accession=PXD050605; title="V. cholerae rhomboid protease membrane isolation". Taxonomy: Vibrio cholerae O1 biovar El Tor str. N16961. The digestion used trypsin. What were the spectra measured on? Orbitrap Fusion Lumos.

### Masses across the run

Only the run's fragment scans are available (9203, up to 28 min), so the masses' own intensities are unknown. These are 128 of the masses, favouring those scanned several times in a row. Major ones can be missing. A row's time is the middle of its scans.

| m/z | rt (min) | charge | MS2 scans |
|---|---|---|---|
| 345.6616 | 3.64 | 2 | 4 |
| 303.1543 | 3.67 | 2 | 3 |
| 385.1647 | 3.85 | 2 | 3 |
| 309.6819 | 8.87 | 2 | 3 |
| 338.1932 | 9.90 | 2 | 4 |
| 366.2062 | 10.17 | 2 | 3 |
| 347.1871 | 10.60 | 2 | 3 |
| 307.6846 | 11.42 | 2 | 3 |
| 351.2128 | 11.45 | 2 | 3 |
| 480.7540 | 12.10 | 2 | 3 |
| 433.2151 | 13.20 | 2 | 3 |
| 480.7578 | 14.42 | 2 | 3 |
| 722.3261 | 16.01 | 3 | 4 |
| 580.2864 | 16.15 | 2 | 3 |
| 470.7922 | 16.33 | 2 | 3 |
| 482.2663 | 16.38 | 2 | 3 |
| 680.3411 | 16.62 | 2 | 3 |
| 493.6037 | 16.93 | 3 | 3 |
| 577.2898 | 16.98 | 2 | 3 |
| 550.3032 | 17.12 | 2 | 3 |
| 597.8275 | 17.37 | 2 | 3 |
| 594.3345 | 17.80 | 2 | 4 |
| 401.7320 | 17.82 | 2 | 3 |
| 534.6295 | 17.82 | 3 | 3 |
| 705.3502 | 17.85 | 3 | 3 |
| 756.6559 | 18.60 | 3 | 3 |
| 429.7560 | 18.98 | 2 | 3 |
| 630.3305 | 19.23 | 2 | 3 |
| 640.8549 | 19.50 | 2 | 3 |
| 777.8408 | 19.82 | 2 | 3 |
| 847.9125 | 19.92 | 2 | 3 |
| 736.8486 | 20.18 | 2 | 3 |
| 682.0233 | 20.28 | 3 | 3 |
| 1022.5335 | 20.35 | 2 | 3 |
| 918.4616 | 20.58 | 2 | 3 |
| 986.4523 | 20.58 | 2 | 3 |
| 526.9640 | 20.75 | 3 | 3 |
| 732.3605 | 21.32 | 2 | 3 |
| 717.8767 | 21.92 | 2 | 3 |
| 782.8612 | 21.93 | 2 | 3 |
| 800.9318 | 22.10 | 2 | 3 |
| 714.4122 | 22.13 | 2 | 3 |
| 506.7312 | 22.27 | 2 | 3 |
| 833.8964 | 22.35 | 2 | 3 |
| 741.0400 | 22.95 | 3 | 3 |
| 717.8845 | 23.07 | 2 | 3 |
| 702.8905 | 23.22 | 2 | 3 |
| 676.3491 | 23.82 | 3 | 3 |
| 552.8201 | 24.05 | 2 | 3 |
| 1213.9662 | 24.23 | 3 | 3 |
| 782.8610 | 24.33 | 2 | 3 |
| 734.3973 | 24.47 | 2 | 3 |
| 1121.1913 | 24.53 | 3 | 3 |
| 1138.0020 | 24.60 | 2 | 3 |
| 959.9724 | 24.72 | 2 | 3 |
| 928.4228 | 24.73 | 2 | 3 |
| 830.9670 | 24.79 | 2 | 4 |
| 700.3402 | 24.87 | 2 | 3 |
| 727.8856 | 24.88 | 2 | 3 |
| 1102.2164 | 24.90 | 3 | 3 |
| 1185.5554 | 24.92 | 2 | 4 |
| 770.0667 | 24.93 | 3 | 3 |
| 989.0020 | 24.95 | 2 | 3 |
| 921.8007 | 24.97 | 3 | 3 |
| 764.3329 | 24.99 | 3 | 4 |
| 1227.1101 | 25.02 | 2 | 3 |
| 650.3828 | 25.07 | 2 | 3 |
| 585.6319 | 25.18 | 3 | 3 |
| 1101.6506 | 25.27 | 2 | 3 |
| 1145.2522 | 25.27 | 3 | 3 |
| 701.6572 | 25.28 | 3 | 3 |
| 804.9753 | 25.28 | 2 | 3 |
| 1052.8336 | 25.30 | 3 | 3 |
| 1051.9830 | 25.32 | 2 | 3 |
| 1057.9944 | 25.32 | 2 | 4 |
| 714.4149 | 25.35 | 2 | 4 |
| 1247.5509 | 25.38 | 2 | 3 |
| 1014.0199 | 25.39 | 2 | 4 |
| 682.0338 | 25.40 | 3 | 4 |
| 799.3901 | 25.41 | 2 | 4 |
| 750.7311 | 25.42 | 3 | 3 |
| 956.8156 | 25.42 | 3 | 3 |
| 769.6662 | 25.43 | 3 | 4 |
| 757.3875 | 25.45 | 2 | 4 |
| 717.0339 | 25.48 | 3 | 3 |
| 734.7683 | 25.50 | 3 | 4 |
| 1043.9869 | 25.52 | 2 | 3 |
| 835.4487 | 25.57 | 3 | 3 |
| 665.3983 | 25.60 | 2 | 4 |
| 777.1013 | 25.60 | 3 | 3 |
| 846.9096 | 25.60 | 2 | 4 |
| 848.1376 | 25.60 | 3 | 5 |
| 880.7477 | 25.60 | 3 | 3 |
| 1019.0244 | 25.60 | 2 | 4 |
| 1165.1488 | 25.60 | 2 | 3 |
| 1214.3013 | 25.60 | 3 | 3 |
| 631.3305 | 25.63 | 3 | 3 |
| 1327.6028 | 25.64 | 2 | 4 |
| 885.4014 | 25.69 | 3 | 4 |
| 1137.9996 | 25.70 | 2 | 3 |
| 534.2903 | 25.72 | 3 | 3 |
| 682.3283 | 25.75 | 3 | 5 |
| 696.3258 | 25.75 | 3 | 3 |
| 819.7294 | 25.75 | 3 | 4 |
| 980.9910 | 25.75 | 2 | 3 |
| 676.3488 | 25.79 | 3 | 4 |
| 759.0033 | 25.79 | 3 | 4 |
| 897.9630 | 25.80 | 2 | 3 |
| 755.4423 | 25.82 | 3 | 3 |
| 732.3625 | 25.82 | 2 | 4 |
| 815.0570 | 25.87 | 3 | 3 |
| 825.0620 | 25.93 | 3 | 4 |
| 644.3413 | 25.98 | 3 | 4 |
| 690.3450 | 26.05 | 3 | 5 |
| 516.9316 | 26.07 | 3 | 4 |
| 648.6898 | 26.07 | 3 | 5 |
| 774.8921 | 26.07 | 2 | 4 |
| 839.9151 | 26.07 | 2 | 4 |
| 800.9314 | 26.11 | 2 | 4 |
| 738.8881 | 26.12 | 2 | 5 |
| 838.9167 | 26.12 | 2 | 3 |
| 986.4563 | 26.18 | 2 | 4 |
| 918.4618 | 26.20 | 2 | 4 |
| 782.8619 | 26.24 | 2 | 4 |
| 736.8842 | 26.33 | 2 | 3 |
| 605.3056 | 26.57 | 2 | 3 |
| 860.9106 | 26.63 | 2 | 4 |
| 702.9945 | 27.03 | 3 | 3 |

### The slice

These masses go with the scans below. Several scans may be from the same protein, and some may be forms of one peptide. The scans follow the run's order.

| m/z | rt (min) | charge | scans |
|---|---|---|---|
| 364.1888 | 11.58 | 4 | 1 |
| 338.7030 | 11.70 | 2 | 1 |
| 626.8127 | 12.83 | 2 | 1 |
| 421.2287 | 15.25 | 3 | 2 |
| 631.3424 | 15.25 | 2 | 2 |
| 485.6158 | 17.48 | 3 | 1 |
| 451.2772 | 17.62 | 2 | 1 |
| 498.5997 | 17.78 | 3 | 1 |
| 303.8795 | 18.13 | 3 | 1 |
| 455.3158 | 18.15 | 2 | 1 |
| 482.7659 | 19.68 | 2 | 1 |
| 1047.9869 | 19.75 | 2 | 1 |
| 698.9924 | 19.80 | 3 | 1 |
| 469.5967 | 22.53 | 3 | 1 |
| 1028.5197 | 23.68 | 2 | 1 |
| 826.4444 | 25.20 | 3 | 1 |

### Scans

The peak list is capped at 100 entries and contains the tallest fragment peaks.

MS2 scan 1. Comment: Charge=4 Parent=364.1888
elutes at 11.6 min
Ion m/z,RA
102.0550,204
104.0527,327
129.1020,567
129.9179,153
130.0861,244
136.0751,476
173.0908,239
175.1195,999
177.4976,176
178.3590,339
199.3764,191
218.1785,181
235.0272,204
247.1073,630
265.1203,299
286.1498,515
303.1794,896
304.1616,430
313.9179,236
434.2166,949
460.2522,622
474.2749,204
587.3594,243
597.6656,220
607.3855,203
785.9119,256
Fragment annotation: nothing assigned
Leading candidate: unknown

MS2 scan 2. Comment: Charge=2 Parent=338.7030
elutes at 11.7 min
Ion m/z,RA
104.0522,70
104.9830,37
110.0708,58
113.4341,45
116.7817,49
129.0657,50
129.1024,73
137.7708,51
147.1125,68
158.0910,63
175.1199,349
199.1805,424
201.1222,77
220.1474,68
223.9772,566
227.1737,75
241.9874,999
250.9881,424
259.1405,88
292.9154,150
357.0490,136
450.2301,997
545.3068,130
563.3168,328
Fragment annotation: nothing assigned
Leading candidate: unassigned

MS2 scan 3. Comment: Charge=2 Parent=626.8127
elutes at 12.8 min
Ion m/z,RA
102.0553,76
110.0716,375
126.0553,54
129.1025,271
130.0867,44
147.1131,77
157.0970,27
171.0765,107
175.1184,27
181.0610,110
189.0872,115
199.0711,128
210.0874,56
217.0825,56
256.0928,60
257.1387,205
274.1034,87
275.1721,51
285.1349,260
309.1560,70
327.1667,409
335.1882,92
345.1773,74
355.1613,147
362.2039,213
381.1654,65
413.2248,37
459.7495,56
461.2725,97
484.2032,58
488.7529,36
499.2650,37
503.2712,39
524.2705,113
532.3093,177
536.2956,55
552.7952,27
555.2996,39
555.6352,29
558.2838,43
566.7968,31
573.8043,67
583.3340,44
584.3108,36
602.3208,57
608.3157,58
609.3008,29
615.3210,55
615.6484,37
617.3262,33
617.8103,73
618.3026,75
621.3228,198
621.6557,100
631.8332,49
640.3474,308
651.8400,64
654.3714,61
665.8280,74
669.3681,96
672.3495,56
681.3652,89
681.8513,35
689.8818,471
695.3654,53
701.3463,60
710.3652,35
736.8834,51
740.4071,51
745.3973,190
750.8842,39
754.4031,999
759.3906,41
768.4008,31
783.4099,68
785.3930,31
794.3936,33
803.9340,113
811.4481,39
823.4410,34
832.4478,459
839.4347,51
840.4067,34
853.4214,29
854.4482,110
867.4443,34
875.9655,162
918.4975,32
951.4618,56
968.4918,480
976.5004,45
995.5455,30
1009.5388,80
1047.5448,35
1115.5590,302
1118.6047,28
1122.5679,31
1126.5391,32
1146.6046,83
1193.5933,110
Fragment annotation: immonium E = 102.0553; immonium H = 110.0716; y1 = 175.1184; a2 = 257.1387; b2 = 285.1349; b3-H2O = 381.1654; y3 = 413.2248; y9++ = 558.2838; precursor-H2O++ = 617.8103; precursor-NH3++ = 618.3026; y5 = 654.3714; y6 = 783.4099; b7 = 840.4067; y7 = 854.4482; y8-NH3 = 951.4618; y8 = 968.4918; y9 = 1115.5590
Leading candidate: HFNAEQIHTR, 0.99
Likely also present: ESGVEVNRPTAAHAVSQK (3+), giving y1 = 147.1131; b2 = 217.0825; b3 = 274.1034; y2 = 275.1721; y3 = 362.2039; y4 = 461.2725; y5 = 532.3093; y6 = 669.3681; y7 = 740.4071; y8 = 811.4481; y10 = 1009.5388

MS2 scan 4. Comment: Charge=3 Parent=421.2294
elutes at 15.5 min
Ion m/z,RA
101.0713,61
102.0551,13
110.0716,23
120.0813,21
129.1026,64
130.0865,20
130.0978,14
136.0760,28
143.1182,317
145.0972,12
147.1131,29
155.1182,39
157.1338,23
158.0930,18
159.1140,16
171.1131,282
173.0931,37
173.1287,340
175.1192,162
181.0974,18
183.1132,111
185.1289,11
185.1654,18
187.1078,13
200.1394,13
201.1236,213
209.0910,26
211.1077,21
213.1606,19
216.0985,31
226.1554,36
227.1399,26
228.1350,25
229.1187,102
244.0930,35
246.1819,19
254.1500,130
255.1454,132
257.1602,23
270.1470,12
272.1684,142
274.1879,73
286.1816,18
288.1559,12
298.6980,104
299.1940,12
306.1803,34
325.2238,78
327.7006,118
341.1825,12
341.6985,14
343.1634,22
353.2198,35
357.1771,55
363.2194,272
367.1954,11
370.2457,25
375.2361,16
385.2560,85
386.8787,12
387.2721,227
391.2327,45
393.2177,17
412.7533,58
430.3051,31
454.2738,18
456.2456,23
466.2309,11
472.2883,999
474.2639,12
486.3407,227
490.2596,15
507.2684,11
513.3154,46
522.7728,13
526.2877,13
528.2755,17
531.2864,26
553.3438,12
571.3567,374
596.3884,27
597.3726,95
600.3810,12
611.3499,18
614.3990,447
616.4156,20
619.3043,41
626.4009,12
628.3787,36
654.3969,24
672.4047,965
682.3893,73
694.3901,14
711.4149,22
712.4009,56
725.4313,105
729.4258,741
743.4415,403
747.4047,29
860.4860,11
Fragment annotation: immonium E = 102.0551; y1-NH3 = 158.0930; a2 = 173.1287; y1 = 175.1192; b2-H2O = 183.1132; b2 = 201.1236; y3 = 375.2361; y8++ = 474.2639; y4 = 490.2596; y9-NH3++ = 522.7728; y9++ = 531.2864; y5 = 619.3043; y6 = 747.4047; y7 = 860.4860
Leading candidate: TVNSLKEDLSR, 0.90

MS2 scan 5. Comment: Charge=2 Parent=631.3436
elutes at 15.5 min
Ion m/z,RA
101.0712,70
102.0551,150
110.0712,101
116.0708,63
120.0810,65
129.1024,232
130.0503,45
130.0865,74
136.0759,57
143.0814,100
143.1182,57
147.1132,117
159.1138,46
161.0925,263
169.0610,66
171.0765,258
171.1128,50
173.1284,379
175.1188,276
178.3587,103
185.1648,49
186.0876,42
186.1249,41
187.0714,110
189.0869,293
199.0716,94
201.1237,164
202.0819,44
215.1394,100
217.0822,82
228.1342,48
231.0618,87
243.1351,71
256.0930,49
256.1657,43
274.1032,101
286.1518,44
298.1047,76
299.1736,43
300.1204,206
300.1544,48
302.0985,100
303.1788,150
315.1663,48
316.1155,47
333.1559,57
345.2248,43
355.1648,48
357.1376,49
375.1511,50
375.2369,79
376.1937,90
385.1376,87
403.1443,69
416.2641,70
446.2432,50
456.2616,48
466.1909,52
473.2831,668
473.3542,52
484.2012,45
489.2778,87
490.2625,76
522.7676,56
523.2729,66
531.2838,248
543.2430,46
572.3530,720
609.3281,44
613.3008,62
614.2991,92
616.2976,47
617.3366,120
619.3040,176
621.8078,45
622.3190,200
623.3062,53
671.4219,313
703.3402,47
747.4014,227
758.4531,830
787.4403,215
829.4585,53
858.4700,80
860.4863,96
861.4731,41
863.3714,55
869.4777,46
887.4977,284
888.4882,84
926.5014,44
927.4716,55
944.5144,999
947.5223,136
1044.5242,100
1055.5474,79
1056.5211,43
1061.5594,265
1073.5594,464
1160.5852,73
The same neutral mass as scan 4, at another charge and at about the same time. The peaks in common include that scan's b2, y1, y3, y4, y5, y6, y7 and y9++.
Fragment annotation: immonium E = 102.0551; a2 = 173.1284; y1 = 175.1188; b2 = 201.1237; b3 = 315.1663; y3 = 375.2369; y4 = 490.2625; y9-NH3++ = 522.7676; y9-NH3++ isotope = 523.2729; y9++ = 531.2838; y5 = 619.3040; y6 = 747.4014; y7 = 860.4863; y8 = 947.5223; y9-NH3 = 1044.5242; y9 = 1061.5594
Leading candidate: TVNSLKEDLSR, 0.99

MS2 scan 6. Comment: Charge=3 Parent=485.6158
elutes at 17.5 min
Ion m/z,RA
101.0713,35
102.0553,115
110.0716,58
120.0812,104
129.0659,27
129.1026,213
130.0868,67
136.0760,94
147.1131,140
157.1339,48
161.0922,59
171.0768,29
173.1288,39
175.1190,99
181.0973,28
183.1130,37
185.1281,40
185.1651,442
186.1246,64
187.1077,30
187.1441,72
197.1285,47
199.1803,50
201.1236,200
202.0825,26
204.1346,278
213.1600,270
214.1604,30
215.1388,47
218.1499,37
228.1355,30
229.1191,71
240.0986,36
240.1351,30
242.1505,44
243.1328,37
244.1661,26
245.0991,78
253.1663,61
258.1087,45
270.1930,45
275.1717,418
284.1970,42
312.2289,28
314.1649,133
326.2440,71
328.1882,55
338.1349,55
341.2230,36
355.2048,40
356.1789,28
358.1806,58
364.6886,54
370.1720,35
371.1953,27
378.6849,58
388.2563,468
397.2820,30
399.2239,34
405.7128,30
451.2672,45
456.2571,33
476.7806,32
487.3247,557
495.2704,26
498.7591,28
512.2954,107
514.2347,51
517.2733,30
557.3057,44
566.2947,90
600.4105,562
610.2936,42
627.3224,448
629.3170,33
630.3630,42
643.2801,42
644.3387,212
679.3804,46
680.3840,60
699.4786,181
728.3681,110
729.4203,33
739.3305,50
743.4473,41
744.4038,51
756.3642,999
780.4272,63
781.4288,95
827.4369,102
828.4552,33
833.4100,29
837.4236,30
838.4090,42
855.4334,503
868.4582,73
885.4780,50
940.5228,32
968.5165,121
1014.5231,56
Fragment annotation: immonium Q = 101.0713; immonium E = 102.0553; int. AG = 129.0659; y1-H2O = 129.1026; y1-NH3 = 130.0868; y1 = 147.1131; int. LA-CO = 157.1339; int. LA = 185.1281; y2-H2O = 186.1246; y2-NH3 = 187.1077; int. EV-CO = 201.1236; y2 = 204.1346; int. EV = 229.1191; int. LAG = 242.1505; y5++ = 244.1661; b2-NH3 = 253.1663; b2 = 270.1930; y3 = 275.1717; int. VLA = 284.1970; int. VIV = 312.2289; b5++ = 314.1649; int. IVL = 326.2440; b6-NH3++ = 370.1720; b6++ = 378.6849; y4 = 388.2563; int. IVLA = 397.2820; y5 = 487.3247; b4-NH3 = 495.2704; b4 = 512.2954; int. RQND = 514.2347; y6 = 600.4105; b5-NH3 = 610.2936; b5 = 627.3224; y7 = 699.4786; a6 = 728.3681; b6 = 756.3642; a7 = 827.4369; b7-H2O = 837.4236; b7-NH3 = 838.4090; b7 = 855.4334; a8 = 940.5228; b8 = 968.5165
Leading candidate: IRQNDEVIVLAGK, 0.99
Likely also present: LVDIEQISTTHAK (3+), giving b2 = 213.1600; y2 = 218.1499; b3 = 328.1882; y4 = 456.2571; y5 = 557.3057; y6 = 644.3387; y8 = 885.4780; y9 = 1014.5231

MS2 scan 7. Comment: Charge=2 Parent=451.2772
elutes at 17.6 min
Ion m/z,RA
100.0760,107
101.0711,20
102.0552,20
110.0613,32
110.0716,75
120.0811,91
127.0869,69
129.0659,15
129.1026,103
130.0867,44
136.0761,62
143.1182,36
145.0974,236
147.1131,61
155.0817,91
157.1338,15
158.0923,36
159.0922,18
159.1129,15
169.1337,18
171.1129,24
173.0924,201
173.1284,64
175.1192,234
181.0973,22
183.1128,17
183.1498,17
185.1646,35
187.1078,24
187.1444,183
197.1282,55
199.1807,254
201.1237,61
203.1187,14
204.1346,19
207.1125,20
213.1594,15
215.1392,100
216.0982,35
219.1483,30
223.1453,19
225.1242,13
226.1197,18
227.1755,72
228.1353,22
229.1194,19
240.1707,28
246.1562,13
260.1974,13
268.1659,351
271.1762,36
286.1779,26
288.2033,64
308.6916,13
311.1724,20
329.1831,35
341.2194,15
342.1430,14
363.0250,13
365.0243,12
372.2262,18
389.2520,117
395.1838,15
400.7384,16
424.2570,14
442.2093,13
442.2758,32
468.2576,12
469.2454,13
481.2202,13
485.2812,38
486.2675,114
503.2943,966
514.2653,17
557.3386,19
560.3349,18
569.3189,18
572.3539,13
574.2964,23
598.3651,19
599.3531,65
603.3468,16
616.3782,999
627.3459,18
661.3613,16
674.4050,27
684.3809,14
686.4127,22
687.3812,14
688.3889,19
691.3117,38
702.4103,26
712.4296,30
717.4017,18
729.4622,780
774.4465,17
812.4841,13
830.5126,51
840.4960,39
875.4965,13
Fragment annotation: a2 = 145.0974; b2-H2O = 155.0817; y1-NH3 = 158.0923; b2 = 173.0924; y1 = 175.1192; int. TL-CO = 187.1444; int. TL-H2O = 197.1282; int. LI-CO = 199.1807; int. TL = 215.1392; int. NT = 216.0982; int. LI = 227.1755; int. IN = 228.1353; b3-H2O = 268.1659; y2-NH3 = 271.1762; b3 = 286.1779; y2 = 288.2033; y5++ = 308.6916; int. INT-H2O = 311.1724; int. INT = 329.1831; int. LIN = 341.2194; y3-NH3 = 372.2262; y3 = 389.2520; precursor-H2O++ = 442.2758; y4-H2O = 485.2812; y4-NH3 = 486.2675; y4 = 503.2943; y5-H2O = 598.3651; y5-NH3 = 599.3531; y5 = 616.3782; y6-NH3 = 712.4296; y6 = 729.4622; y7 = 830.5126
Leading candidate: ATLINTIR, 0.99

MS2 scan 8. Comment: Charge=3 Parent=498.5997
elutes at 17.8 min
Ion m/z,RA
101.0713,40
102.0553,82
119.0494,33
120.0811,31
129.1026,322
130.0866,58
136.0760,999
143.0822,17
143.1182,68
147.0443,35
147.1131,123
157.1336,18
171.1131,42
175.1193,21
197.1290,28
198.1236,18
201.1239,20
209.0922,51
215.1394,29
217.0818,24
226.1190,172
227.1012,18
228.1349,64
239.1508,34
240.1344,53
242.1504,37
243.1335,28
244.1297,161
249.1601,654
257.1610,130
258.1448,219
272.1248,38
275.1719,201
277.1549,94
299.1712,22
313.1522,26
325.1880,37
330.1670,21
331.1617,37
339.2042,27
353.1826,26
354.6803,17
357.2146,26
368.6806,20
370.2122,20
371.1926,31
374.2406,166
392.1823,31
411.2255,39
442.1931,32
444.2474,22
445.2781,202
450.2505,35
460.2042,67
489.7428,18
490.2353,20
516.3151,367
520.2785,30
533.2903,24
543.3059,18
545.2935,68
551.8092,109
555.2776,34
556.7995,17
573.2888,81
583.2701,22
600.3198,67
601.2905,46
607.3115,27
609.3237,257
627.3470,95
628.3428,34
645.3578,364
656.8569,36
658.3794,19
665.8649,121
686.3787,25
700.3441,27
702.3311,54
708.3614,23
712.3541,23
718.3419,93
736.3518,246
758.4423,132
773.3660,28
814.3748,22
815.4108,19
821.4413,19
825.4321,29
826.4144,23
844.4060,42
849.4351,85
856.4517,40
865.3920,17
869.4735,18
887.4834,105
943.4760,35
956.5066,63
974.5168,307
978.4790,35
Fragment annotation: immonium Q = 101.0713; immonium E = 102.0553; y1-H2O = 129.1026; y1-NH3 = 130.0866; immonium Y = 136.0760; int. AA = 143.0822; int. AV-CO = 143.1182; y1 = 147.1131; int. AV = 171.1131; int. EI-CO = 215.1394; int. SE = 217.0818; int. VQ = 228.1349; int. AAV = 242.1504; int. EI = 243.1335; int. DK = 244.1297; a2 = 249.1601; y2-H2O = 257.1610; y2-NH3 = 258.1448; int. EAA = 272.1248; y2 = 275.1719; b2 = 277.1549; int. AVQ = 299.1712; int. DKS-H2O = 313.1522; int. SEI = 330.1670; int. DKS = 331.1617; y3-NH3 = 357.2146; b6++ = 368.6806; int. AAVQ = 370.2122; int. EAAV = 371.1926; y3 = 374.2406; b3 = 392.1823; y8++ = 444.2474; y4 = 445.2781; int. DKSE = 460.2042; b8++ = 489.7428; y5 = 516.3151; b4 = 520.2785; y10++ = 551.8092; y11-H2O++ = 600.3198; b5 = 607.3115; y11++ = 609.3237; y6-H2O = 627.3470; y6 = 645.3578; y12-H2O++ = 656.8569; y12++ = 665.8649; a6 = 708.3614; b6-H2O = 718.3419; b6 = 736.3518; y7 = 758.4423; a7 = 821.4413; b7 = 849.4351; y8-H2O = 869.4735; y8 = 887.4834; y9-H2O = 956.5066; y9 = 974.5168; b8 = 978.4790
Leading candidate: YIDKSEIEAAVQK, 0.99

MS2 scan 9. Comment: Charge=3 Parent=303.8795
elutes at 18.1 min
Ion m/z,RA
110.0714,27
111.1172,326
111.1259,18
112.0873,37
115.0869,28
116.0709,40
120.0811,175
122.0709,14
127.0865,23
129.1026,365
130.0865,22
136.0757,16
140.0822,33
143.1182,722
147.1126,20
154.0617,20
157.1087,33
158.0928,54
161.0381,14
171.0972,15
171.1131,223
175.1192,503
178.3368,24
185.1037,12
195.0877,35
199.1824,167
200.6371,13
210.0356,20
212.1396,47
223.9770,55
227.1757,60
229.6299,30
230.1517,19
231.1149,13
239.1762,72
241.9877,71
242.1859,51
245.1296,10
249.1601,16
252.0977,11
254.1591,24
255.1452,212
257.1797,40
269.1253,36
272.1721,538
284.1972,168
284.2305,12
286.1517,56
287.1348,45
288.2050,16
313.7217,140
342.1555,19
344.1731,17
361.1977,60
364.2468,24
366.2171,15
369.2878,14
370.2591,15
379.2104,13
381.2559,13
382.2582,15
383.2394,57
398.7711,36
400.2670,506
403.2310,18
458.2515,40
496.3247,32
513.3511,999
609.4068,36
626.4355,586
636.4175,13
Fragment annotation: immonium R-NH3 = 112.0873; a2 = 143.1182; y1-H2O = 157.1087; y1-NH3 = 158.0928; b2 = 171.1131; y1 = 175.1192; int. LL-CO = 199.1824; y3++ = 200.6371; int. LL = 227.1757; int. LK = 242.1859; y2-H2O = 254.1591; y2-NH3 = 255.1452; y4++ = 257.1797; y2 = 272.1721; b3 = 284.1972; y5++ = 313.7217; y6++ = 370.2591; y3-H2O = 382.2582; y3-NH3 = 383.2394; y7++ = 398.7711; y3 = 400.2670; y4-NH3 = 496.3247; y4 = 513.3511; y5-NH3 = 609.4068; y5 = 626.4355
Leading candidate: LGLLLKPR, 0.99

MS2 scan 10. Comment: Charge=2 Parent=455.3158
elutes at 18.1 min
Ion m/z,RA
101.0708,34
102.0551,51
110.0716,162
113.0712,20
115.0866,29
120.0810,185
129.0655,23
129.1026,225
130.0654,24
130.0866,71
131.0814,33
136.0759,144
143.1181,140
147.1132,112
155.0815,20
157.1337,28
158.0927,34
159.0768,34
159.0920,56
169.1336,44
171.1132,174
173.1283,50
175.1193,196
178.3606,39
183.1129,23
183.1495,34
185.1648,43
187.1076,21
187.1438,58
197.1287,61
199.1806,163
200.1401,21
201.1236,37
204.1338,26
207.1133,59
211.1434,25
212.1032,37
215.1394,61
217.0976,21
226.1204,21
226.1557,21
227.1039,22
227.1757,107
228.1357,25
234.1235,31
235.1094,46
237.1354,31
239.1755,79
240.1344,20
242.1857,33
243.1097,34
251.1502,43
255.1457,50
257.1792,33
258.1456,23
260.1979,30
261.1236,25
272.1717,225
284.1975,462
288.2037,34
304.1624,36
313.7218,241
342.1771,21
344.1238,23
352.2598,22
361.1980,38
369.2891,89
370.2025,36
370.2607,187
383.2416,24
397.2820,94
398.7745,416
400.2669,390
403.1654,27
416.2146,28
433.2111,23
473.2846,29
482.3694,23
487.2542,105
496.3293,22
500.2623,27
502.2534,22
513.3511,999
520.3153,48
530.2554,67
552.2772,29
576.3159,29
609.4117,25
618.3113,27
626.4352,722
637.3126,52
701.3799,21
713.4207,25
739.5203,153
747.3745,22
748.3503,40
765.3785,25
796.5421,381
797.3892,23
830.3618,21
Same neutral mass as scan 9, in a different charge state and at about the same time. Shared peaks include scan 9's y2, y3, y4, y4++, y5, y5++, y6++ and y7++.
Fragment annotation: a2 = 143.1181; y1-NH3 = 158.0927; b2 = 171.1132; y1 = 175.1193; int. LL-CO = 199.1806; int. KP = 226.1557; int. LL = 227.1757; int. LK = 242.1857; y2-NH3 = 255.1457; y4++ = 257.1792; y2 = 272.1717; b3 = 284.1975; y5++ = 313.7218; a4 = 369.2891; y6++ = 370.2607; y3-NH3 = 383.2416; b4 = 397.2820; y7++ = 398.7745; y3 = 400.2669; y4-NH3 = 496.3293; y4 = 513.3511; y5-NH3 = 609.4117; y5 = 626.4352; y6 = 739.5203; y7 = 796.5421
Leading candidate: LGLLLKPR, 0.99

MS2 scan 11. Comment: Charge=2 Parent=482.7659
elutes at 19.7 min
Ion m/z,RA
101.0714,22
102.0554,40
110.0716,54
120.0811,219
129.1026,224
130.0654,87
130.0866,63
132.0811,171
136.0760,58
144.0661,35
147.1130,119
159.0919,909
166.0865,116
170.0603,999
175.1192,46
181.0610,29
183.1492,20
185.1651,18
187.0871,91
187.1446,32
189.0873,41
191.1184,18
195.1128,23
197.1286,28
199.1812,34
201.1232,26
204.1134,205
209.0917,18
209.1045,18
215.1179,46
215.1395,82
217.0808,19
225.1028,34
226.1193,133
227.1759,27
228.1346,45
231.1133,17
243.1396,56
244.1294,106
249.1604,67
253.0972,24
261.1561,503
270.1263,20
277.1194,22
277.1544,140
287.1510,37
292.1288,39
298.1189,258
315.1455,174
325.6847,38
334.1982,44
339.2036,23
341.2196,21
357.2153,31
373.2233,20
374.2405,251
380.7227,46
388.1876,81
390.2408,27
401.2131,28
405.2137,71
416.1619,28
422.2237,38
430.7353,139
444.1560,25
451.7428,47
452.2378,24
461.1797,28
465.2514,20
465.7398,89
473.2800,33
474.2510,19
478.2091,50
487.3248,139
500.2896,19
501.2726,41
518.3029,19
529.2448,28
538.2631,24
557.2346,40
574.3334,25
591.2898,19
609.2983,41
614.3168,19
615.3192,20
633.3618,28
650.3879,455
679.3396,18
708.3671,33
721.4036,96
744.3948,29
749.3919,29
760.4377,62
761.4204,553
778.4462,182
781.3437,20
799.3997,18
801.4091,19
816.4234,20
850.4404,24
Fragment annotation: immonium Q = 101.0714; y1-H2O = 129.1026; y1-NH3 = 130.0866; immonium Y = 136.0760; y1 = 147.1130; immonium W = 159.0919; int. LI-CO = 199.1812; int. LI = 227.1759; int. IN = 228.1346; y2-NH3 = 244.1294; int. YL-CO = 249.1604; y2 = 261.1561; int. YL = 277.1544; a2 = 287.1510; int. QY = 292.1288; b2-NH3 = 298.1189; b2 = 315.1455; int. LIN = 341.2196; y3-NH3 = 357.2153; y3 = 374.2405; int. YLI = 390.2408; int. QYL = 405.2137; b3-NH3 = 461.1797; precursor-NH3++ = 474.2510; b3 = 478.2091; y4 = 487.3248; b4 = 591.2898; y5-NH3 = 633.3618; y5 = 650.3879; y6-NH3 = 761.4204; y6 = 778.4462
Leading candidate: WQYLINK, 0.99

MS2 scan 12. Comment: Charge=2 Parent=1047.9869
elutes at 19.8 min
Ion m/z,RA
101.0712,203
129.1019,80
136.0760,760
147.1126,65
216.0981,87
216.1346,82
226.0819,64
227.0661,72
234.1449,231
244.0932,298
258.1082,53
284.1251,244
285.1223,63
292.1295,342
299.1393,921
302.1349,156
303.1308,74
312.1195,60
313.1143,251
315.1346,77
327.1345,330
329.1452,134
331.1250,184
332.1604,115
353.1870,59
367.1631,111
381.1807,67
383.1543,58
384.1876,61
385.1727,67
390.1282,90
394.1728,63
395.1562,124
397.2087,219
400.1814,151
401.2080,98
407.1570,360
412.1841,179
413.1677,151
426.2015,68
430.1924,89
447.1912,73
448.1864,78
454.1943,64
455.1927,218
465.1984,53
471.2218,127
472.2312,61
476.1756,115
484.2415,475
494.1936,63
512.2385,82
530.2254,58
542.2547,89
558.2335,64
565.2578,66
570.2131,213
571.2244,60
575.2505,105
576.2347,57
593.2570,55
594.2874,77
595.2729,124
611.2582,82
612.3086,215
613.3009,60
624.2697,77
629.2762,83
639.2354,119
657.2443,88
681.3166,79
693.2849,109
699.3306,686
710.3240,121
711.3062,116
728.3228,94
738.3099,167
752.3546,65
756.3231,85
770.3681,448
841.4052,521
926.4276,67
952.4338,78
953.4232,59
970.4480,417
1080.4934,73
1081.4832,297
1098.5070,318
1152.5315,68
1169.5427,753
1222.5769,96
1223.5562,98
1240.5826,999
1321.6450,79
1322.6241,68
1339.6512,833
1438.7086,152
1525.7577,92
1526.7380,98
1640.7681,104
Fragment annotation: immonium Q = 101.0712; y1-H2O = 129.1019; immonium Y = 136.0760; y1 = 147.1126; int. SQ = 216.0981; y2-H2O = 216.1346; y2 = 234.1449; int. QD = 244.0932; int. QE = 258.1082; int. DSV-H2O = 284.1251; int. YQ = 292.1295; a2 = 299.1393; int. DSV = 302.1349; int. SQS = 303.1308; int. QDS-H2O = 313.1143; b2 = 327.1345; int. AQE = 329.1452; int. QDS = 331.1250; y3 = 397.2087; int. AAQE = 400.1814; int. YQD = 407.1570; int. QDSV = 430.1924; b3 = 455.1927; y4 = 484.2415; y5-H2O = 594.2874; y5-NH3 = 595.2729; b5-H2O = 639.2354; y6-H2O = 681.3166; y6 = 699.3306; a6 = 728.3228; b6-H2O = 738.3099; y7-H2O = 752.3546; b6 = 756.3231; y7 = 770.3681; y8 = 841.4052; b8 = 926.4276; y9-H2O = 952.4338; y9-NH3 = 953.4232; y9 = 970.4480; y10-H2O = 1080.4934; y10-NH3 = 1081.4832; y10 = 1098.5070; y11 = 1169.5427; y12-H2O = 1222.5769; y12-NH3 = 1223.5562; y12 = 1240.5826; y13-H2O = 1321.6450; y13-NH3 = 1322.6241; y13 = 1339.6512; y14 = 1438.7086; y15 = 1525.7577; y16 = 1640.7681
Leading candidate: YYQDSVVAAQEAASQSYSK, 0.99

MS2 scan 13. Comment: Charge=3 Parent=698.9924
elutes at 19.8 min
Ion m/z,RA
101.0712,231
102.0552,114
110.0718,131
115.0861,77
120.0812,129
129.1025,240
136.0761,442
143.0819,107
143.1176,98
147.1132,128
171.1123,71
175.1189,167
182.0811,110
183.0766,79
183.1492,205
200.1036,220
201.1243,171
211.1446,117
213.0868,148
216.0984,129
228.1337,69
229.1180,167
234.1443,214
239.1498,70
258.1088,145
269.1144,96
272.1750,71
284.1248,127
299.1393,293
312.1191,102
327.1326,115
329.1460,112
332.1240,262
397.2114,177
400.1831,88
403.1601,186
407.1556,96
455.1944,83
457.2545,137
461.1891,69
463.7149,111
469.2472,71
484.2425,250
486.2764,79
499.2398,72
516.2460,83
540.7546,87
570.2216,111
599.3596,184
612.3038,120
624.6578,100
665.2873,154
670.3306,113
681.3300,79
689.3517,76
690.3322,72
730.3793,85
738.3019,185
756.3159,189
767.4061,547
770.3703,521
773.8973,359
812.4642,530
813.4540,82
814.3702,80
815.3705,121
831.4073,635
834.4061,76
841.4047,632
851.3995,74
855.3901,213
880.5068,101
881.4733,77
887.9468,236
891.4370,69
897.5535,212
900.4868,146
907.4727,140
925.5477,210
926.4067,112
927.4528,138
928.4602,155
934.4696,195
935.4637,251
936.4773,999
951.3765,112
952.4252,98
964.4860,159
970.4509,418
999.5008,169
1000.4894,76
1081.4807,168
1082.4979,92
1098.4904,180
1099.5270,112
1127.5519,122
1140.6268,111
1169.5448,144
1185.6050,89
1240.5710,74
The same neutral mass as scan 12, at another charge and at about the same time. The peaks in common include scan 12's y2, y3, y4, y7, y8, y9, y11 and y12.
Fragment annotation: immonium Q = 101.0712; immonium E = 102.0552; y1-H2O = 129.1025; immonium Y = 136.0761; y1 = 147.1132; y2 = 234.1443; a2 = 299.1393; b2 = 327.1326; int. AQE = 329.1460; y3 = 397.2114; int. AAQE = 400.1831; int. YQD = 407.1556; b3 = 455.1944; y4 = 484.2425; y10-H2O++ = 540.7546; b4 = 570.2216; y5 = 612.3038; y13++ = 670.3306; y6-H2O = 681.3300; b6-H2O = 738.3019; b6 = 756.3159; y7 = 770.3703; y8 = 841.4047; b7 = 855.3901; y9 = 970.4509; y10-NH3 = 1081.4807; y11 = 1169.5448; y12 = 1240.5710
Leading candidate: YYQDSVVAAQEAASQSYSK, 0.99

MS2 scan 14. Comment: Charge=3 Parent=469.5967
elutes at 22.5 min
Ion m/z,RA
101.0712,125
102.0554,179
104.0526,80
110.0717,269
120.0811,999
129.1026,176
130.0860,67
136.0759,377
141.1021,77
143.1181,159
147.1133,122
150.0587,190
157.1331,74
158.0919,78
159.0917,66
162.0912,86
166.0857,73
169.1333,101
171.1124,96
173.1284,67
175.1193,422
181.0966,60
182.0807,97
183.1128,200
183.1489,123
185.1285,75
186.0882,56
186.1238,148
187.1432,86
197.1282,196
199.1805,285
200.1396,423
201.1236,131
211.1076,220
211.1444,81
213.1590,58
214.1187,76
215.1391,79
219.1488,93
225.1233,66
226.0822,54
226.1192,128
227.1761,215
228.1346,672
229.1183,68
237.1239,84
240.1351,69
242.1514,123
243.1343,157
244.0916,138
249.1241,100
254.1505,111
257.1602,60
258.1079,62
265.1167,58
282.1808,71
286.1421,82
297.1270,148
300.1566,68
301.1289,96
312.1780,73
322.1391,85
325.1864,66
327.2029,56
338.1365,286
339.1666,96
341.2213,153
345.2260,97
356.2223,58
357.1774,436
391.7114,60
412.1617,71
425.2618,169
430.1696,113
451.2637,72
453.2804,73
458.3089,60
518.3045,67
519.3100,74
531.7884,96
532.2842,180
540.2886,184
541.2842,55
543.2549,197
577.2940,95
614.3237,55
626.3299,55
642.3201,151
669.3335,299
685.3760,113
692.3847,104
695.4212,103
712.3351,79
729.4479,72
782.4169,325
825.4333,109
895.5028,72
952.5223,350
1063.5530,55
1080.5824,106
Fragment annotation: immonium Q = 101.0712; immonium E = 102.0554; immonium H = 110.0717; y1-NH3 = 158.0919; y1 = 175.1193; a2 = 200.1396; b2-NH3 = 211.1076; b2 = 228.1346; y2 = 312.1780; b3 = 327.2029; y6++ = 391.7114; y3 = 425.2618; y9-H2O++ = 531.7884; y9-NH3++ = 532.2842; y4 = 540.2886; y5 = 669.3335; y6 = 782.4169; y7 = 895.5028; y8 = 952.5223; y9-NH3 = 1063.5530; y9 = 1080.5824
Leading candidate: INVQGLLEDLHR, 0.99

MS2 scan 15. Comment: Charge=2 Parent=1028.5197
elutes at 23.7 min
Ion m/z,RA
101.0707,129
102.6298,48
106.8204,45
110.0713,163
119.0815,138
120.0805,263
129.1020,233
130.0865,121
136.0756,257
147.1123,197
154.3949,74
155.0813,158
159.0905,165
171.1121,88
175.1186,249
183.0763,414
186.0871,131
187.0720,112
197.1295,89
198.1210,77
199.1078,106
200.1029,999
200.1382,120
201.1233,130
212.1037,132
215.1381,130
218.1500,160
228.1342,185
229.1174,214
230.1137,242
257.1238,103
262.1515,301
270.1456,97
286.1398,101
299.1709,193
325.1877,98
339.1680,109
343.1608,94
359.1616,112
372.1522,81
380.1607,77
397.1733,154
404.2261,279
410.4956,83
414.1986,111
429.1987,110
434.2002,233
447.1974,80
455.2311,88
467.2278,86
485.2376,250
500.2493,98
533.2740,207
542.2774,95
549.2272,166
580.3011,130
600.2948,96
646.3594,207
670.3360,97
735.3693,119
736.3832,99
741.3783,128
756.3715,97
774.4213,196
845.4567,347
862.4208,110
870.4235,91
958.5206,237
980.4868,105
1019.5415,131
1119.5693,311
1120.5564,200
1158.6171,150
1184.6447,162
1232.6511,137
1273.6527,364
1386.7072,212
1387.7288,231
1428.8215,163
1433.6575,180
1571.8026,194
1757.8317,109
Fragment annotation: immonium Q = 101.0707; y1-H2O = 129.1020; y1-NH3 = 130.0865; y1 = 147.1123; immonium W = 159.0905; b2-NH3 = 183.0763; int. GQ = 186.0871; int. DA = 187.0720; b2 = 200.1029; y2-H2O = 200.1382; y2-NH3 = 201.1233; y2 = 218.1500; int. QV = 228.1342; int. LD = 229.1174; int. AGQ = 257.1238; int. VDA = 286.1398; b3 = 299.1709; int. QVD = 343.1608; int. DAGQ = 372.1522; b4-NH3 = 397.1733; y3 = 404.2261; b4 = 414.1986; int. LDEA = 429.1987; b5-H2O = 467.2278; b5 = 485.2376; int. LEWA = 500.2493; y4 = 533.2740; y5 = 646.3594; y6 = 774.4213; y7 = 845.4567; y16-H2O++ = 870.4235; y8 = 958.5206; y10 = 1158.6171; y11 = 1273.6527; y12 = 1386.7072; y14 = 1571.8026
Leading candidate: AQVDAGQLDEALAQLEWAK, 0.99

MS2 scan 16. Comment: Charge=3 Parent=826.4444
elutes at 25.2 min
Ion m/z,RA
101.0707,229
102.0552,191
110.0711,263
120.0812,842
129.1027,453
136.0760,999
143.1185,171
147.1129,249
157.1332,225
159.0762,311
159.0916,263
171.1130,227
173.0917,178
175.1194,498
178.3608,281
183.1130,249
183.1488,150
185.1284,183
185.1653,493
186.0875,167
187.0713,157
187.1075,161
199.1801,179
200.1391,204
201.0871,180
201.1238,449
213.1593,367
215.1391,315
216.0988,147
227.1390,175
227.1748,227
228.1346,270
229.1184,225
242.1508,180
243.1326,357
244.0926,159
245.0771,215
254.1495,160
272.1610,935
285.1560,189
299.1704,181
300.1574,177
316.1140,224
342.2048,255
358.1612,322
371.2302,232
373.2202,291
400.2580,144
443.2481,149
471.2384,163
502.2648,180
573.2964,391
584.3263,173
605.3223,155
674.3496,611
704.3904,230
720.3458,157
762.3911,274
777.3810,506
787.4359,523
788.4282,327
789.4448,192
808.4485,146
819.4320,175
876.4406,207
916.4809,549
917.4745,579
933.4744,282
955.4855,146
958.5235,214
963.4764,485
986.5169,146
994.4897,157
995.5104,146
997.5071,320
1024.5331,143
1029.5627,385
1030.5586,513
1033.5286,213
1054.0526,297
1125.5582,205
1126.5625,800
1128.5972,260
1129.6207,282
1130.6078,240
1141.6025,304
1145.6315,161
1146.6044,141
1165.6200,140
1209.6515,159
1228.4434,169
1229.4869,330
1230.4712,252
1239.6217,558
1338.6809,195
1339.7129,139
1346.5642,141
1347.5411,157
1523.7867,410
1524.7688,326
Fragment annotation: immonium Q = 101.0707; immonium E = 102.0552; y1-H2O = 129.1027; immonium Y = 136.0760; y1 = 147.1129; b2 = 159.0762; b3-H2O = 254.1495; b3 = 272.1610; int. GQV = 285.1560; int. IGQ = 299.1704; int. VLE = 342.2048; int. LED = 358.1612; b4 = 371.2302; y7 = 720.3458; y15++ = 762.3911; y8 = 777.3810; y9 = 876.4406; y10 = 963.4764; y19++ = 997.5071; y20++ = 1054.0526; y12 = 1239.6217; y13 = 1338.6809; y15 = 1523.7867
Leading candidate: SALVLEDLIGQVLYSVGGGSDKEK, 0.99
Likely also present: HSIM[Oxidation]ENQMDGSVVLEITAETPR (3+), giving y1 = 175.1194; y3 = 373.2202; y4 = 502.2648; y5 = 573.2964; y6 = 674.3496; y7 = 787.4359; y8 = 916.4809; y9 = 1029.5627

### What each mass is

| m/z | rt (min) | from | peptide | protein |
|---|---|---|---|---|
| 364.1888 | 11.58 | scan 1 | unknown | - |
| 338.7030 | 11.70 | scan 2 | unknown | - |
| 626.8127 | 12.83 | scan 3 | HFNAEQIHTR | matP |
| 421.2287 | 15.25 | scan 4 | TVNSLKEDLSR | matP |
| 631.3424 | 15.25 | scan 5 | TVNSLKEDLSR | matP |
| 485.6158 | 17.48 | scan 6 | IRQNDEVIVLAGK | rplX |
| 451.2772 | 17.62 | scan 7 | ATLINTIR | Polymerase nucleotidyl transferase domain-containing protein (Q9KSP6) |
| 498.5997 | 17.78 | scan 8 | YIDKSEIEAAVQK | matP |
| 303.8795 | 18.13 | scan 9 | LGLLLKPR | Polymerase nucleotidyl transferase domain-containing protein (Q9KSP6) |
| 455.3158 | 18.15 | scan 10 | LGLLLKPR | Polymerase nucleotidyl transferase domain-containing protein (Q9KSP6) |
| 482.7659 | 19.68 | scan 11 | WQYLINK | matP |
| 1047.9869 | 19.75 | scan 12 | YYQDSVVAAQEAASQSYSK | Ancillary SecYEG translocon subunit (Q9KTW9) |
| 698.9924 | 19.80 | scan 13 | YYQDSVVAAQEAASQSYSK | Ancillary SecYEG translocon subunit (Q9KTW9) |
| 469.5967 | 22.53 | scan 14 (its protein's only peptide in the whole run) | INVQGLLEDLHR | 5-carboxymethyl-2-hydroxymuconate delta isomerase, putative (Q9KNR2) (rests on one peptide) |
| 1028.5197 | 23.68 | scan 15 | AQVDAGQLDEALAQLEWAK | Ancillary SecYEG translocon subunit (Q9KTW9) |
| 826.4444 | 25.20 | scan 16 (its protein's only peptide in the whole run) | SALVLEDLIGQVLYSVGGGSDKEK | Mce/MlaD domain-containing protein (Q9KP58) (rests on one peptide) |

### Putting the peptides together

- Scans 3, 4, 5, 8 and 11: 4 peptides of Macrodomain Ter protein (matP, Q9KS02). These scans cover residues 15-21, 31-43, 81-90 and 135-145 of its 149 residues.
- Scans 7, 9 and 10: 2 peptides of Polymerase nucleotidyl transferase domain-containing protein (VC_1210, Q9KSP6). These scans cover residues 80-87 and 227-234 of its 264 residues.
- Scans 12, 13 and 15: 2 peptides of Ancillary SecYEG translocon subunit (VC_0761, Q9KTW9). These scans cover residues 41-59 and 98-116 of its 204 residues.